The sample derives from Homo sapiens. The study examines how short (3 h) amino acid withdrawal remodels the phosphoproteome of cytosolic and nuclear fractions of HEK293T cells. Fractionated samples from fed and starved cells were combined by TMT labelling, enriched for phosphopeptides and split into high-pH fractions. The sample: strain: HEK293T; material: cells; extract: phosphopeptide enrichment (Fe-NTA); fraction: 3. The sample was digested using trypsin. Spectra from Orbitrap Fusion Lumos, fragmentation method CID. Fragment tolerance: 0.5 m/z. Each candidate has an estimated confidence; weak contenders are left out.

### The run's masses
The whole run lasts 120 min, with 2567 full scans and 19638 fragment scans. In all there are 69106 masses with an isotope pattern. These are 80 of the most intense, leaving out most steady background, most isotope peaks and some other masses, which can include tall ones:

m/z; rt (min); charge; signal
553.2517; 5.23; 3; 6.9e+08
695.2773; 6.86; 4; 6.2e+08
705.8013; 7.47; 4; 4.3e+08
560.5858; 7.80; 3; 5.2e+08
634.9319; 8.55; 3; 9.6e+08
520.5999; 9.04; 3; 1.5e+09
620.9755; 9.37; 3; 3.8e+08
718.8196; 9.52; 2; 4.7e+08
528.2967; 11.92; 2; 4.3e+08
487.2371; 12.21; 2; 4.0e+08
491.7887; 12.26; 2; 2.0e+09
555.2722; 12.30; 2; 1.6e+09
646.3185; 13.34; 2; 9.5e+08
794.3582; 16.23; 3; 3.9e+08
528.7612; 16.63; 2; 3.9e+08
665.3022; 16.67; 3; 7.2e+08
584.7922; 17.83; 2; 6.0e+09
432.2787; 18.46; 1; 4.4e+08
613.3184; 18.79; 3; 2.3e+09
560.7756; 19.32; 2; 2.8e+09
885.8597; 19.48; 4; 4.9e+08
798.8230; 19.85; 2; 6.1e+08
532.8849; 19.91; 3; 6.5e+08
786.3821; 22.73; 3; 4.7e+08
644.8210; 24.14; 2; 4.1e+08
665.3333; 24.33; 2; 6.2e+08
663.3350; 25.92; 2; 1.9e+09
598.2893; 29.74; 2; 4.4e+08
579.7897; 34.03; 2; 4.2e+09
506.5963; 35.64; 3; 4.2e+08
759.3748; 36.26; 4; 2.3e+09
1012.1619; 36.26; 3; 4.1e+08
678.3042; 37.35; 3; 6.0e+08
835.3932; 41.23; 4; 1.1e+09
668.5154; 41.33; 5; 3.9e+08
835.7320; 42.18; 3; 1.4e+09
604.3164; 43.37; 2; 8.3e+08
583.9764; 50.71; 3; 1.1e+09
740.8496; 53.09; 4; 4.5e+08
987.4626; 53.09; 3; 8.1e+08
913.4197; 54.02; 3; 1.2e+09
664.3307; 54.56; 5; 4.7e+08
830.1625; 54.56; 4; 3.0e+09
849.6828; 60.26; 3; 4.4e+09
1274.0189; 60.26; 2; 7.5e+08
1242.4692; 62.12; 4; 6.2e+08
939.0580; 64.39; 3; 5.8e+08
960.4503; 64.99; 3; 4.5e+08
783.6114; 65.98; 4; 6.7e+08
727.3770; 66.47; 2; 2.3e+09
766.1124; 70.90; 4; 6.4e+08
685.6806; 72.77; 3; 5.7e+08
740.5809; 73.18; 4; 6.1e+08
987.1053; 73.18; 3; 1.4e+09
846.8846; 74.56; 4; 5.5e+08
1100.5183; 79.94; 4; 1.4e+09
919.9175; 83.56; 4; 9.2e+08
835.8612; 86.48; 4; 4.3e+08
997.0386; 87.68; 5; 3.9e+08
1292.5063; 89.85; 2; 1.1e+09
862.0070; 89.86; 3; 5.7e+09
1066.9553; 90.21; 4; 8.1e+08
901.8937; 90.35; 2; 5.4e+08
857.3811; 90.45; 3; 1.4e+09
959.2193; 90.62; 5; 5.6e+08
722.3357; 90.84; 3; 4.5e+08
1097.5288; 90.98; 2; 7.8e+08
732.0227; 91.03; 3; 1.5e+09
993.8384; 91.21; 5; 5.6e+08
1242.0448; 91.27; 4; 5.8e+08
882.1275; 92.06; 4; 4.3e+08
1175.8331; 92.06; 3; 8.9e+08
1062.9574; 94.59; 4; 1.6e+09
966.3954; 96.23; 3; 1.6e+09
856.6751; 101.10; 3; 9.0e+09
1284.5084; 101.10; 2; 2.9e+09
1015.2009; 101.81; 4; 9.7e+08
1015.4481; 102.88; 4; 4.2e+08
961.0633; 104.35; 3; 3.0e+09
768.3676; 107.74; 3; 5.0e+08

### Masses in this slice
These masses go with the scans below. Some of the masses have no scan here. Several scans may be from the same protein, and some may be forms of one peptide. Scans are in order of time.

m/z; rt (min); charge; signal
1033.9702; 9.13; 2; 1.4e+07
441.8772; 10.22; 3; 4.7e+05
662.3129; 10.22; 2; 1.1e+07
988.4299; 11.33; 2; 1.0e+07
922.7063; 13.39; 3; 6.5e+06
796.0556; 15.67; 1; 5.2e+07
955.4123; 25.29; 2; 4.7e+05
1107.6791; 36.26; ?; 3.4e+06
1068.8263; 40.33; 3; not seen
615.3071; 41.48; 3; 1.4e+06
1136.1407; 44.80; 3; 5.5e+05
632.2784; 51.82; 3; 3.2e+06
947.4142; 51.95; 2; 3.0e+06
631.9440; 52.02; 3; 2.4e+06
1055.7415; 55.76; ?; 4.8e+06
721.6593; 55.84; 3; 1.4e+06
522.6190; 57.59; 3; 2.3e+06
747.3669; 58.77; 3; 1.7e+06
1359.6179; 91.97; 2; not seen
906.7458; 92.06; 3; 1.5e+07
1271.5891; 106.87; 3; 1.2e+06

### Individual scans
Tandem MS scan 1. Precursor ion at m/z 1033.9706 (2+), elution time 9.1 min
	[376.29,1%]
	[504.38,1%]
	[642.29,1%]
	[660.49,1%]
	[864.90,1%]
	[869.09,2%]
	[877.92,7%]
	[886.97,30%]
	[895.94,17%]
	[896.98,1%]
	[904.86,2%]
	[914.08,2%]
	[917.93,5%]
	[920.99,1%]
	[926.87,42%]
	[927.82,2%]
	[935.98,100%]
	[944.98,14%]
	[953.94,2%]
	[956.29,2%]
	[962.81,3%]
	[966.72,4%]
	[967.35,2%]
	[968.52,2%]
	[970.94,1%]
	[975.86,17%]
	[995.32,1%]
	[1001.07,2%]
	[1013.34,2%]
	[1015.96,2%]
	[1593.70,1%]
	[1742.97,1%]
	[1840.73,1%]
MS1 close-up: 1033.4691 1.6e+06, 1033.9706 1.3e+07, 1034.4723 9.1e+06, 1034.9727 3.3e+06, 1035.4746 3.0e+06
Shortlist: {"[+229.1629]-AS[+79.9663]TSK[+229.1629]SES[+79.9663]S[+79.9663]QK[+229.1629]": 0.20, "[+229.1629]-AS[+79.9663]TSK[+229.1629]S[+79.9663]ESS[+79.9663]QK[+229.1629]": 0.10, "[+229.1629]-AS[+79.9663]TSK[+229.1629]S[+79.9663]ES[+79.9663]SQK[+229.1629]": 0.10, "[+229.1629]-AST[+79.9663]SK[+229.1629]SES[+79.9663]S[+79.9663]QK[+229.1629]": 0.10}
The fragments leave the site open.
From: Small ribosomal subunit protein eS6 (RPS6, P62753), if the peptide is right
Peak labels for the first candidate: 376.29 = y1, 504.38 = y2, 956.29 = y6-98, 967.35 = y5, 968.52 = y5+i, 1593.70 = b10-98

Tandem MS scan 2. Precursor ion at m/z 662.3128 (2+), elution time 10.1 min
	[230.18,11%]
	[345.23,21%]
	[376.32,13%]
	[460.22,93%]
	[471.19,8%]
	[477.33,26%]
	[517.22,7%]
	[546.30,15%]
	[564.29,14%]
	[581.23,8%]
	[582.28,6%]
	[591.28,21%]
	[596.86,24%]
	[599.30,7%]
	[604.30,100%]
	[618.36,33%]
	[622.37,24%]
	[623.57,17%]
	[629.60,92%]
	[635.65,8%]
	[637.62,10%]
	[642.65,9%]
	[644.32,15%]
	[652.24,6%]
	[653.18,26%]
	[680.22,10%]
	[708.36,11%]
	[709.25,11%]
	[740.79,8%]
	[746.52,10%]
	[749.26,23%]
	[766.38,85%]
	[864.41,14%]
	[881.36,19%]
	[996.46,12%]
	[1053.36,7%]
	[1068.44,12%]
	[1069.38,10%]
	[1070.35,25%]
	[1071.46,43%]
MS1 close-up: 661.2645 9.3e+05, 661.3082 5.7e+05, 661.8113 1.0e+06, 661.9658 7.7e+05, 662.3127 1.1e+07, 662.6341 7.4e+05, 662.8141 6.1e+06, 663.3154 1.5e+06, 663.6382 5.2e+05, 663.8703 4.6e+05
Shortlist: {"[+229.1629]-DDGYS[+79.9663]TK[+229.1629]": 0.95}
From: RNA-binding motif protein, X chromosome (RBMX, P38159) (or a close relative)
Peak labels: 345.23 = b1, 376.32 = y1, 460.22 = b2, 477.33 = y2, 517.22 = b3, 546.30 = y3-98, 644.32 = y3, 652.24 = a4, 653.18 = parent-18^2, 680.22 = b4, 749.26 = b5-98, 766.38 = y5-98, 864.41 = y5, 881.36 = y6-98

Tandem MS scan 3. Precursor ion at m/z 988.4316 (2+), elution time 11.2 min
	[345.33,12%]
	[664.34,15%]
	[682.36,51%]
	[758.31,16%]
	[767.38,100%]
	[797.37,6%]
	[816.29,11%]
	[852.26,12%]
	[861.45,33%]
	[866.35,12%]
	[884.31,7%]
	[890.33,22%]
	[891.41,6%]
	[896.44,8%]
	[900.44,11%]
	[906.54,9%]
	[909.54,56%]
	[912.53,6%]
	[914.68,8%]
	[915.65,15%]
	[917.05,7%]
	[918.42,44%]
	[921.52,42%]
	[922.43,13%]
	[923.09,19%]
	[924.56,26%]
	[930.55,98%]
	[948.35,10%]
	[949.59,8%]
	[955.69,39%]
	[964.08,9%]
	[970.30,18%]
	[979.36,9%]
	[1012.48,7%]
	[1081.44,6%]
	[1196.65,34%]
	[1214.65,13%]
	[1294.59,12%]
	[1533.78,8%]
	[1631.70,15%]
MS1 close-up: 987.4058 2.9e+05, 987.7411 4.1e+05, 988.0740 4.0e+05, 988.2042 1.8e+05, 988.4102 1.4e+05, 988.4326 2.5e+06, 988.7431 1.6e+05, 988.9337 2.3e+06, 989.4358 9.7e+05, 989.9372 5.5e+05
Shortlist: {"[+229.1629]-DSYS[+79.9663]SSRSDLYSSGR": 0.70, "[+229.1629]-DS[+79.9663]YSSSRSDLYSSGR": 0.20}
The fragments leave the site open.
From: RNA-binding motif protein, X chromosome (RBMX, P38159)
Peak labels for the first candidate: 345.33 = b1, 664.34 = b4-98, 682.36 = y6, 767.38 = y14-98^2, 797.37 = y7, 816.29 = y14^2, 884.31 = y8, 918.42 = b6-18, 979.36 = parent-18^2, 1081.44 = b8-98, 1196.65 = b9-98, 1214.65 = y11, 1294.59 = b9, 1533.78 = y14-98, 1631.70 = y14

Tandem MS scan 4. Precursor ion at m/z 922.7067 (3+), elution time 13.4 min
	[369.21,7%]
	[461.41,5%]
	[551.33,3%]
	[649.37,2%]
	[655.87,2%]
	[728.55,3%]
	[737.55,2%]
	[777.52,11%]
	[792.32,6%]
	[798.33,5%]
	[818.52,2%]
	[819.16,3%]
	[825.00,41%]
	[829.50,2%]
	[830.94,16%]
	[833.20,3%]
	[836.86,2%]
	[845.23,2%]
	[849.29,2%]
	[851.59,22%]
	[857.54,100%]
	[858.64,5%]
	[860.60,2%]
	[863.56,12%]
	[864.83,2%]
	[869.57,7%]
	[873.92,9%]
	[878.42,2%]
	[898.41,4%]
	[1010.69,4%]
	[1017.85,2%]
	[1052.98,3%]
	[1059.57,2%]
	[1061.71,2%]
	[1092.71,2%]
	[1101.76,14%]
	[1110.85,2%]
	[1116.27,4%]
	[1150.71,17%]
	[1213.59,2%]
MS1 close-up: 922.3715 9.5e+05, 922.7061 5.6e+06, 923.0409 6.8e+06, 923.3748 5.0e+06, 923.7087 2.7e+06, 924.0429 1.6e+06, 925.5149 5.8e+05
Shortlist: {"[+229.1629]-HK[+229.1629]QS[+79.9663]PGHQDS[+79.9663]DS[+79.9663]DLS[+79.9663]PPR": 0.80}
From: BUD13 homolog (BUD13, Q9BRD0), if the peptide is right
Peak labels: 369.21 = y3, 461.41 = b4-98^2, 551.33 = y5-98, 728.55 = b9-98^2, 777.52 = b9^2, 833.20 = y7-98, 869.57 = b11-98^2, 1010.69 = b13-98^2, 1059.57 = b13^2, 1116.27 = b14^2, 1150.71 = b15-98^2, 1213.59 = y9

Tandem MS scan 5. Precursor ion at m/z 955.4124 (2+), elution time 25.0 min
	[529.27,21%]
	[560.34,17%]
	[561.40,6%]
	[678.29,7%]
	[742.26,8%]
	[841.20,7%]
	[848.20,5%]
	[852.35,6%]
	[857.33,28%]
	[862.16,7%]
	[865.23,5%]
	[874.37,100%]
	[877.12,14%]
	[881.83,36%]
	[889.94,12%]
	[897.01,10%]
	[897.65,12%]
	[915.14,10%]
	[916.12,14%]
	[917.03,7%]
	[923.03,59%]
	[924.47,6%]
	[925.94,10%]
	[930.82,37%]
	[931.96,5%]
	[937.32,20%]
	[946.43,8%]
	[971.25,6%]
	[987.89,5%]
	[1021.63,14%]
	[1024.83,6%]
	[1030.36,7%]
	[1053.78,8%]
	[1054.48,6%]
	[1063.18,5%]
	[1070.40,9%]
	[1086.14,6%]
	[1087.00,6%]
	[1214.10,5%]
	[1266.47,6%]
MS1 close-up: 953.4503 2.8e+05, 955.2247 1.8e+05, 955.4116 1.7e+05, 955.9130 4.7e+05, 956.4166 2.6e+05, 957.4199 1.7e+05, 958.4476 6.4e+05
Shortlist: {"[+229.1629]-ALDQS[+79.9663]DNDM[+15.9949]SAVYR": 0.90}
From: Cytokine-like nuclear factor N-PAC (GLYR1, Q49A26)
Peak labels: 529.27 = b3, 742.26 = y6, 841.20 = b6-98, 857.33 = y7, 946.43 = parent-18^2, 971.25 = y8, 1070.40 = b8-98

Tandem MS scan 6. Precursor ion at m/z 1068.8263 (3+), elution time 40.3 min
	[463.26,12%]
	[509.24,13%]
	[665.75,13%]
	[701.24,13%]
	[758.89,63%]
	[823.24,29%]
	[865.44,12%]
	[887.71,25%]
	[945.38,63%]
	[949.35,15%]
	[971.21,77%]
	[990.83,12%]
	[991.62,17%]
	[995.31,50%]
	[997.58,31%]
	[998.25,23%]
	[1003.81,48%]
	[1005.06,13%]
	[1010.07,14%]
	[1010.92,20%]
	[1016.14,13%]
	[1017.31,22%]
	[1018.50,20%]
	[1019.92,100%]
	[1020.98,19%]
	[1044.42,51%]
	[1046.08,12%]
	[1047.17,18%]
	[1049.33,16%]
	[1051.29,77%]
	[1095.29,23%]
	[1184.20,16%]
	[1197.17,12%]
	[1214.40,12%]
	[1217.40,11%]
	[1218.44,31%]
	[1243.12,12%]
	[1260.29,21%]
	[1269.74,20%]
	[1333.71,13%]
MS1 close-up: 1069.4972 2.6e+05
Shortlist: {"SDYSTGGPPPGPPPPAGGGGGAGGAGGGPPPGPPGAGDR": 0.60}
From: Far upstream element-binding protein 2 (KHSRP, Q92945), if the peptide is right
Peak labels: 823.24 = y9, 865.44 = y23^2, 945.38 = b23^2, 949.35 = y25^2, 998.25 = y26^2, 1017.31 = y11, 1095.29 = y28^2

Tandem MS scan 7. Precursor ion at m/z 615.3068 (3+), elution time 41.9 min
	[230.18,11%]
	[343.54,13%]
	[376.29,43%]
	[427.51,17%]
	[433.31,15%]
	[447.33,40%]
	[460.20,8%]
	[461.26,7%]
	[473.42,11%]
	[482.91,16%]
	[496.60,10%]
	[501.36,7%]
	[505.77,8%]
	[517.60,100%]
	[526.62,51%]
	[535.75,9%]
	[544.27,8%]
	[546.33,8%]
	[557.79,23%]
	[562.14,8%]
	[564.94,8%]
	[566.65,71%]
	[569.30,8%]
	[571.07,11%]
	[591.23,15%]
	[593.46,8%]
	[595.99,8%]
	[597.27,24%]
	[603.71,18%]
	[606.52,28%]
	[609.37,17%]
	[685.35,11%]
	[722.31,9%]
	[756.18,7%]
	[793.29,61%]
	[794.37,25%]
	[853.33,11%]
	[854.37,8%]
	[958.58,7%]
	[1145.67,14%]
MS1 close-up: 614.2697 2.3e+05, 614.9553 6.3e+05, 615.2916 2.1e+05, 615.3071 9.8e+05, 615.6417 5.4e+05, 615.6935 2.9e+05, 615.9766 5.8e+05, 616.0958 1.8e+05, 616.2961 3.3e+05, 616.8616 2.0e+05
Shortlist: {"[+229.1629]-S[+79.9663]PDLAPTPAPQSTPR": 0.98}
From: Eukaryotic translation initiation factor 2A (EIF2A, Q9BY44)
Peak labels: 343.54 = y6^2, 427.51 = y8^2, 447.33 = b7-98^2, 460.20 = y4, 496.60 = b7^2, 526.62 = y10^2, 535.75 = b8-18^2, 562.14 = y11^2, 591.23 = b3-18, 685.35 = y6, 722.31 = b4, 756.18 = y7, 793.29 = b5, 794.37 = b5+i, 853.33 = y8

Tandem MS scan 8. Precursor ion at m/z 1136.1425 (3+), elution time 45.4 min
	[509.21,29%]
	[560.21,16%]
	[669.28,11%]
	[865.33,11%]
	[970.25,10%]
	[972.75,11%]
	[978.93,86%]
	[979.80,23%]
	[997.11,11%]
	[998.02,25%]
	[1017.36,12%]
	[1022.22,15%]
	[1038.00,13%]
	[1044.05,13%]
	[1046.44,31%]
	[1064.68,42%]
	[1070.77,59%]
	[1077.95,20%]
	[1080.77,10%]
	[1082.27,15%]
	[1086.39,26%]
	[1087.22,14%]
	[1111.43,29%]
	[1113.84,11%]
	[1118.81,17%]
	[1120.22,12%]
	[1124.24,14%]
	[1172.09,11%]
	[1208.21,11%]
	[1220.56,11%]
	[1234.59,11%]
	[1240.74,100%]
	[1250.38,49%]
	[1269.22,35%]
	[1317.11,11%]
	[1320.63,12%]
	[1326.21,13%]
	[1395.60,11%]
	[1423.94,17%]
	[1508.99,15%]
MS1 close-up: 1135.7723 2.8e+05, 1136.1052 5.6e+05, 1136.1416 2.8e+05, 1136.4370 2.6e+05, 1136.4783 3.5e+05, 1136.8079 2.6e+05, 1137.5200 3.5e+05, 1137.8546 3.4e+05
Shortlist: {"[+42.0106]-S[+79.9663]DYS[+79.9663]TGGPPPGPPPPAGGGGGAGGAGGGPPPGPPGAGDR": 0.30, "[+42.0106]-SDYS[+79.9663]T[+79.9663]GGPPPGPPPPAGGGGGAGGAGGGPPPGPPGAGDR": 0.20, "[+42.0106]-S[+79.9663]DYST[+79.9663]GGPPPGPPPPAGGGGGAGGAGGGPPPGPPGAGDR": 0.15, "[+42.0106]-SDY[+79.9663]S[+79.9663]TGGPPPGPPPPAGGGGGAGGAGGGPPPGPPGAGDR": 0.10}
The fragments leave the site open.
From: Far upstream element-binding protein 2 (KHSRP, Q92945), if the peptide is right
Peak labels for the first candidate: 509.21 = y11^2, 669.28 = y7, 865.33 = y23^2, 997.11 = b23-98^2, 998.02 = y26^2, 1017.36 = b22^2 or y11, 1172.09 = y30^2, 1220.56 = y31^2, 1269.22 = y32^2, 1320.63 = b32-98^2, 1326.21 = y34^2

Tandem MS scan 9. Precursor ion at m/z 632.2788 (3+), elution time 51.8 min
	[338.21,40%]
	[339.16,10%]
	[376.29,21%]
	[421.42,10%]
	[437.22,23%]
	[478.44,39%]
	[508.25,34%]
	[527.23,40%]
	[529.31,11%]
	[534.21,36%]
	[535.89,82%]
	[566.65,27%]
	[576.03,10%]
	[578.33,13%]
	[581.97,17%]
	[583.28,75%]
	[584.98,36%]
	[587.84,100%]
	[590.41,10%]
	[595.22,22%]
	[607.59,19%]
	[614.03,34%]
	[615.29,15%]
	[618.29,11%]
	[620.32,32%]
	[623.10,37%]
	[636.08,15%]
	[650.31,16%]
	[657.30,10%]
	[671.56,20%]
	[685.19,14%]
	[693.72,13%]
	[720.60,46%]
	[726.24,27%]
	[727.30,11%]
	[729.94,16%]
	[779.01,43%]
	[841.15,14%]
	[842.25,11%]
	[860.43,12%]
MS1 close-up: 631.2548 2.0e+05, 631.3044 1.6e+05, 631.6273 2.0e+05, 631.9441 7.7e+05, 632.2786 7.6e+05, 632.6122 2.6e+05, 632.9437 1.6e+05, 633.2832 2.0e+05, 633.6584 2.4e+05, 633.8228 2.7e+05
Shortlist: {"[+229.1629]-ALDQS[+79.9663]DNDMSAVYR with an M+1 precursor": 0.99}
From: Cytokine-like nuclear factor N-PAC (GLYR1, Q49A26)
Peak labels: 338.21 = y2, 421.42 = y7^2, 437.22 = y3, 478.44 = y8^2 or b7-98^2, 508.25 = y4, 527.23 = b7^2, 529.31 = b3, 535.89 = y9^2 or b8-98^2, 578.33 = y5-17, 584.98 = b8^2, 595.22 = y5, 650.31 = b9^2, 657.30 = b4, 693.72 = b10^2, 726.24 = y6, 727.30 = y6+i, 779.01 = b12^2, 860.43 = b13^2

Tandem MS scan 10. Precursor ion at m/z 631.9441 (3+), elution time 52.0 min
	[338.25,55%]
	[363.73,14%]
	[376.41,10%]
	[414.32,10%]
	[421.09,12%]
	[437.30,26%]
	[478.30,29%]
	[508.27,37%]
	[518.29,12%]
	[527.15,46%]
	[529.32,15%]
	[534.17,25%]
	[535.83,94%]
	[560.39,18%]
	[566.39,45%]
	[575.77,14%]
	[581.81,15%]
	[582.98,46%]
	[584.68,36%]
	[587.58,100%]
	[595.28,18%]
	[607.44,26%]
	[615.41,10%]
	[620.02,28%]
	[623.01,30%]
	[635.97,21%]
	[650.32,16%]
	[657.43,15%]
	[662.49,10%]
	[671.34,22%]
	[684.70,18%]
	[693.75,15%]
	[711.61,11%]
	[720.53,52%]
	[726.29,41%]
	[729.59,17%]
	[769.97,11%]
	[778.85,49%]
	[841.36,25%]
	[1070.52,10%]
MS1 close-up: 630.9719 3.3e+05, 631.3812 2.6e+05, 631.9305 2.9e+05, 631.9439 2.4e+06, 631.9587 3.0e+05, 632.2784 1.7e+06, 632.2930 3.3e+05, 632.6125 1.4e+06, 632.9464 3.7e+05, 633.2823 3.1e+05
Shortlist: {"[+229.1629]-ALDQS[+79.9663]DNDMSAVYR": 0.99}
From: Cytokine-like nuclear factor N-PAC (GLYR1, Q49A26)
Peak labels: 338.25 = y2, 363.73 = y6^2 or b5-98^2, 414.32 = b2, 421.09 = y7^2, 437.30 = y3, 478.30 = y8^2 or b7-98^2, 508.27 = y4, 518.29 = b7-18^2, 527.15 = b7^2, 529.32 = b3, 535.83 = y9^2, 575.77 = b8-18^2, 584.68 = b8^2, 595.28 = y5, 650.32 = b9^2, 657.43 = b4, 693.75 = b10^2, 720.53 = b11-18^2, 726.29 = y6, 729.59 = b11^2 or b12-98^2, 769.97 = b12-18^2, 778.85 = b12^2, 841.36 = y7 or b6-98, 1070.52 = y9 or b8-98

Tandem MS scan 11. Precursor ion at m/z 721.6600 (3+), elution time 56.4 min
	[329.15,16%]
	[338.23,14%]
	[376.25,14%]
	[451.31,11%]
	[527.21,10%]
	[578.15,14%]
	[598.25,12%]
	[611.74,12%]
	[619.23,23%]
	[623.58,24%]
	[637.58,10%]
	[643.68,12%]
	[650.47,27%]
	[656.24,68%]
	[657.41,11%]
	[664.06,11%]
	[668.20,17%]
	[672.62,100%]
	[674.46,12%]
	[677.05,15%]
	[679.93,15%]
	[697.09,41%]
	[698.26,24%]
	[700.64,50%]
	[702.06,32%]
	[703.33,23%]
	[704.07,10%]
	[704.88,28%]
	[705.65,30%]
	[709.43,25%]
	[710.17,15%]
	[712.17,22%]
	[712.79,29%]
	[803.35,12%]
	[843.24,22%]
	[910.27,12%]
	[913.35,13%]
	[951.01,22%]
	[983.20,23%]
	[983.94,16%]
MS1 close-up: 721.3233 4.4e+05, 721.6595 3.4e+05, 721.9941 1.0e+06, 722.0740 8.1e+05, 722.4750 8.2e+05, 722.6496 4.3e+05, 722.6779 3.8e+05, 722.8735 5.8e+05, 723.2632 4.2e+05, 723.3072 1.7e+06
Shortlist: {"[+229.1629]-SPLAQDS[+79.9663]PSQGS[+79.9663]PALYR": 0.85}
From: Cell division cycle-associated protein 2 (CDCA2, Q69YH5)
Peak labels: 338.23 = y2, 451.31 = y3, 527.21 = b3, 578.15 = y10^2, 598.25 = b4, 611.74 = b10-98^2, 619.23 = y5, 843.24 = y7, 910.27 = b7-98, 913.35 = b15^2

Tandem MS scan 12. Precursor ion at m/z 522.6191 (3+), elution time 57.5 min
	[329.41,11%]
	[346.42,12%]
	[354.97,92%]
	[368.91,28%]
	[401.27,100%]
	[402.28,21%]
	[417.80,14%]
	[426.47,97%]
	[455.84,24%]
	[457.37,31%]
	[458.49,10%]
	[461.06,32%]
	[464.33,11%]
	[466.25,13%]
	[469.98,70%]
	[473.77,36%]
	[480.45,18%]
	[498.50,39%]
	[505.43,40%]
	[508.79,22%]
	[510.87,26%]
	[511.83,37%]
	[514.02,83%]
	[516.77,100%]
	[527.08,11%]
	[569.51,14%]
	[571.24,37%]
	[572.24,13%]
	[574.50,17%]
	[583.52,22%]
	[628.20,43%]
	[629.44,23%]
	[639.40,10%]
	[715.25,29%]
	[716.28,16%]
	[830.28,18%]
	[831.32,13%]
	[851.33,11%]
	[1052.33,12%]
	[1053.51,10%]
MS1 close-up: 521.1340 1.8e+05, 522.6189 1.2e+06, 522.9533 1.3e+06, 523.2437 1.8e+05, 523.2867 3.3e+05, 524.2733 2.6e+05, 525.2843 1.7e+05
Shortlist: {"[+229.1629]-VQIS[-18.0106]PDSGGLPER": 0.85}
From: Far upstream element-binding protein 2 (KHSRP, Q92945)
Peak labels: 401.27 = y3, 402.28 = y3+i, 426.47 = b6^2, 464.33 = y9^2, 469.98 = b7^2, 498.50 = b8^2 or y10^2, 514.02 = y4, 516.77 = parent-18^3, 527.08 = b9^2, 571.24 = y5, 572.24 = y5+i, 583.52 = b10^2, 628.20 = y6, 639.40 = b4, 715.25 = y7, 716.28 = y7+i, 830.28 = y8, 851.33 = b6, 1052.33 = b9

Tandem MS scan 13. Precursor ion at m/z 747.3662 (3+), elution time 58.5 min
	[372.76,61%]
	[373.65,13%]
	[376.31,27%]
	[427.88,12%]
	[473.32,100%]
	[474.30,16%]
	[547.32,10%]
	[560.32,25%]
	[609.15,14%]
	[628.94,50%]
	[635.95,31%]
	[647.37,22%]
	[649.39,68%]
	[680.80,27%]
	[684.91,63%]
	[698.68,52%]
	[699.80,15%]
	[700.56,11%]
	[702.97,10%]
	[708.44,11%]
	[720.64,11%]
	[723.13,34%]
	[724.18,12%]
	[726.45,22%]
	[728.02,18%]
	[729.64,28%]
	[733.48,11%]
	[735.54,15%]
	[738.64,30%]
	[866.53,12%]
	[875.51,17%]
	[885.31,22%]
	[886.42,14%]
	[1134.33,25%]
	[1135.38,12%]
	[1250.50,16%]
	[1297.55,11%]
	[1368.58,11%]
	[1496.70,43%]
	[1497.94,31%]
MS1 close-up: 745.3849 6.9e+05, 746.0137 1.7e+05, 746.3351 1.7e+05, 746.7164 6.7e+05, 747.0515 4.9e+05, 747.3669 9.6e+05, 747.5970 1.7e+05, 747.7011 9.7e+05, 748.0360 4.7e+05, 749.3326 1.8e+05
Shortlist: unidentified

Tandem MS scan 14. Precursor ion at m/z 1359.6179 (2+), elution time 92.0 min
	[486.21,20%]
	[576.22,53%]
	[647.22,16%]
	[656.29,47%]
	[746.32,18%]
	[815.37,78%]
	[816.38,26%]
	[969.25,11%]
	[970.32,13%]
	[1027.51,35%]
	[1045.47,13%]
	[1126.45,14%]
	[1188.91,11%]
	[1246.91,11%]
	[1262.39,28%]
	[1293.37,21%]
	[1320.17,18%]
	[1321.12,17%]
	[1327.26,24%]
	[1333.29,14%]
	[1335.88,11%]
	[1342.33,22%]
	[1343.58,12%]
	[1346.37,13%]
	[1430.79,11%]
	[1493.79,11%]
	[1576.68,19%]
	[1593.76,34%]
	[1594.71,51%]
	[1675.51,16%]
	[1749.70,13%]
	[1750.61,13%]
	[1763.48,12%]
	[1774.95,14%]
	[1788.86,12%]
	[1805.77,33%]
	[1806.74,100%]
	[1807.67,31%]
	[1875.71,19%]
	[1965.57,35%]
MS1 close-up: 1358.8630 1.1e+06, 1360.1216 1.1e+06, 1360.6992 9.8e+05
Shortlist: {"[+229.1629]-GSSDAVS[+79.9663]PDTFTAEVSSDAVPDVR": 0.70, "[+229.1629]-GSSDAVSPDTFTAEVS[+79.9663]SDAVPDVR": 0.10}
The fragments leave the site open.
From: Cell division cycle-associated protein 2 (CDCA2, Q69YH5)
Peak labels for the first candidate: 486.21 = y4, 576.22 = b4, 647.22 = b5, 656.29 = y6, 746.32 = b6, 815.37 = b7-98, 816.38 = b7-98+i, 1027.51 = b9-98, 1576.68 = b14-98 or y15-17, 1593.76 = y15, 1788.86 = y17-17, 1805.77 = y17

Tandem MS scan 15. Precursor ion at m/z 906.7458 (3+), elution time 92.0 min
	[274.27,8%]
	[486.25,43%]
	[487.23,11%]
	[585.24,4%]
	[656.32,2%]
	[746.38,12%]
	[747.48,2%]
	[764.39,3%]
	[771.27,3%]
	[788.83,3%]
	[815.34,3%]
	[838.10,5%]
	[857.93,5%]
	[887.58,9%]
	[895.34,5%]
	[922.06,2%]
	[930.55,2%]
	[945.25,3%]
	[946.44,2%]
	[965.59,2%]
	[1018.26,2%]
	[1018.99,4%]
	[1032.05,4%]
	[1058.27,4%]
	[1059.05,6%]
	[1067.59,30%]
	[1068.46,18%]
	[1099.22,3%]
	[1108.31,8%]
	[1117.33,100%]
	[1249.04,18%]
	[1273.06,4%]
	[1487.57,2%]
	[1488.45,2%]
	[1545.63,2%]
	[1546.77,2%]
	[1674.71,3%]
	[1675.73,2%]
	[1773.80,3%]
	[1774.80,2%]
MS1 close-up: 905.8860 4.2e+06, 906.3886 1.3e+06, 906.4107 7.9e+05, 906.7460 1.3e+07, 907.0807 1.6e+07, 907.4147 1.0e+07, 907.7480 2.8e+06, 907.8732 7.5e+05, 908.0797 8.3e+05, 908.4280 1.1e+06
Shortlist: {"[+229.1629]-GSSDAVS[+79.9663]PDTFTAEVSSDAVPDVR": 0.80}
From: Cell division cycle-associated protein 2 (CDCA2, Q69YH5), if the peptide is right
Peak labels: 274.27 = y2, 486.25 = y4, 487.23 = y4+i, 585.24 = y5, 656.32 = y6, 746.38 = b6, 747.48 = b6+i, 764.39 = b13-18^2, 771.27 = y7, 815.34 = b7-98, 838.10 = b14^2, 887.58 = b15^2, 895.34 = b7-18, 965.59 = b17-18^2, 1032.05 = b18^2, 1067.59 = b19^2, 1108.31 = b20-18^2, 1117.33 = b20^2, 1273.06 = b23^2, 1545.63 = b13, 1546.77 = b13+i, 1674.71 = b14, 1773.80 = b15, 1774.80 = b15+i

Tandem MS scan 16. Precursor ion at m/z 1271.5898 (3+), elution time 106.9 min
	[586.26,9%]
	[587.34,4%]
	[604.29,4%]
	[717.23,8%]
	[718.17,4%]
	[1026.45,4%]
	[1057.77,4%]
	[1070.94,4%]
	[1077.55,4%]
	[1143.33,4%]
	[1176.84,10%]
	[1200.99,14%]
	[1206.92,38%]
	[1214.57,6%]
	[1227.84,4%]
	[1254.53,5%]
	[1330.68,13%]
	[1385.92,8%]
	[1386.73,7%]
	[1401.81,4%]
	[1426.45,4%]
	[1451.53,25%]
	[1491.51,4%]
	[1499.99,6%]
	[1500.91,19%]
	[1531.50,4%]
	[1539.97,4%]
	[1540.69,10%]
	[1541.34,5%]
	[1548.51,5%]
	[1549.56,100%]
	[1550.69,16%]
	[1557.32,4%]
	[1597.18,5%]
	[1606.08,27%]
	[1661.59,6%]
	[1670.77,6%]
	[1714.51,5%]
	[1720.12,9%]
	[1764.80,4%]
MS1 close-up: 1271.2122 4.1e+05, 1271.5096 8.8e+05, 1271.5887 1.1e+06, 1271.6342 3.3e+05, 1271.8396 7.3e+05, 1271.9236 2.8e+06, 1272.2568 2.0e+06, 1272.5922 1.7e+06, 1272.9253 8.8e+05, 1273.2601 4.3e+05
Shortlist: {"[+42.0106]-MITSELPVLQDSTNETTAHSDAGS[+79.9663]ELEETEVK[+229.1629]": 0.15, "[+42.0106]-MITSELPVLQDSTNETTAHS[+79.9663]DAGSELEETEVK[+229.1629]": 0.10, "[+42.0106]-MITSELPVLQDSTNETTAHSDAGSELEET[+79.9663]EVK[+229.1629]": 0.10, "[+42.0106]-MITSELPVLQDS[+79.9663]TNETTAHSDAGSELEETEVK[+229.1629]": 0.10}
The fragments leave the site open.
From: Cohesin subunit SA-1 (STAG1, Q8WVM7), if the peptide is right
Peak labels for the first candidate: 586.26 = b5-18 or y3-18, 717.23 = b6, 718.17 = b6+i, 1026.45 = b9, 1401.81 = y24-98^2, 1451.53 = y25-98^2

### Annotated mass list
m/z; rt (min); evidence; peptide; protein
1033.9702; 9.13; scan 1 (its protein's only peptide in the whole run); [+229.1629]-AS[+79.9663]TSK[+229.1629]SES[+79.9663]S[+79.9663]QK[+229.1629] (only a guess); RPS6, if the peptide is right (rests on one peptide)
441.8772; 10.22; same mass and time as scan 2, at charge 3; [+229.1629]-DDGYS[+79.9663]TK[+229.1629]; RBMX (or a close relative)
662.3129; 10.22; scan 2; [+229.1629]-DDGYS[+79.9663]TK[+229.1629]; RBMX (or a close relative)
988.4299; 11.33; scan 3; [+229.1629]-DSYS[+79.9663]SSRSDLYSSGR (site uncertain); RBMX
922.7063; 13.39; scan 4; [+229.1629]-HK[+229.1629]QS[+79.9663]PGHQDS[+79.9663]DS[+79.9663]DLS[+79.9663]PPR (uncertain); BUD13, if the peptide is right
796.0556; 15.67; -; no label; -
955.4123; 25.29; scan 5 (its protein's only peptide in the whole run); [+229.1629]-ALDQS[+79.9663]DNDM[+15.9949]SAVYR; GLYR1 (rests on one peptide)
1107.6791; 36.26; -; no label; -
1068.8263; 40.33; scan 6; SDYSTGGPPPGPPPPAGGGGGAGGAGGGPPPGPPGAGDR (uncertain); KHSRP, if the peptide is right
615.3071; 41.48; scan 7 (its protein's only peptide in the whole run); [+229.1629]-S[+79.9663]PDLAPTPAPQSTPR; EIF2A (rests on one peptide)
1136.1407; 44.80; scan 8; [+42.0106]-S[+79.9663]DYS[+79.9663]TGGPPPGPPPPAGGGGGAGGAGGGPPPGPPGAGDR (only a guess); KHSRP, if the peptide is right
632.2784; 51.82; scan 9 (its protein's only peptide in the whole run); [+229.1629]-ALDQS[+79.9663]DNDMSAVYR with an M+1 precursor; GLYR1 (rests on one peptide)
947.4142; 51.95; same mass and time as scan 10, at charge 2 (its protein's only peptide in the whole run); [+229.1629]-ALDQS[+79.9663]DNDMSAVYR; GLYR1 (rests on one peptide)
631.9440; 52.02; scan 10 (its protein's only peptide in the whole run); [+229.1629]-ALDQS[+79.9663]DNDMSAVYR; GLYR1 (rests on one peptide)
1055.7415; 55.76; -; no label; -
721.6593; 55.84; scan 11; [+229.1629]-SPLAQDS[+79.9663]PSQGS[+79.9663]PALYR; CDCA2
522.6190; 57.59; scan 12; [+229.1629]-VQIS[-18.0106]PDSGGLPER; KHSRP
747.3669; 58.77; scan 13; no label; -
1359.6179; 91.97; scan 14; [+229.1629]-GSSDAVS[+79.9663]PDTFTAEVSSDAVPDVR (site uncertain); CDCA2
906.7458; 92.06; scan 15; [+229.1629]-GSSDAVS[+79.9663]PDTFTAEVSSDAVPDVR (uncertain); CDCA2, if the peptide is right
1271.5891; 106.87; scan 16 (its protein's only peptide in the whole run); [+42.0106]-MITSELPVLQDSTNETTAHSDAGS[+79.9663]ELEETEVK[+229.1629] (only a guess); STAG1, if the peptide is right (rests on one peptide)

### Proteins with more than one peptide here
- Scans 2 and 3: 2 peptides of RNA-binding motif protein, X chromosome (RBMX, P38159). These scans cover residues 211-217 and 325-339 of its 391 residues. 1 of the peptides could also come from a close relative.
- Scans 11 and 14: 2 peptides of Cell division cycle-associated protein 2 (CDCA2, Q69YH5). These scans cover residues 120-136 and 285-308 of its 1023 residues. Scan 15 may belong here too.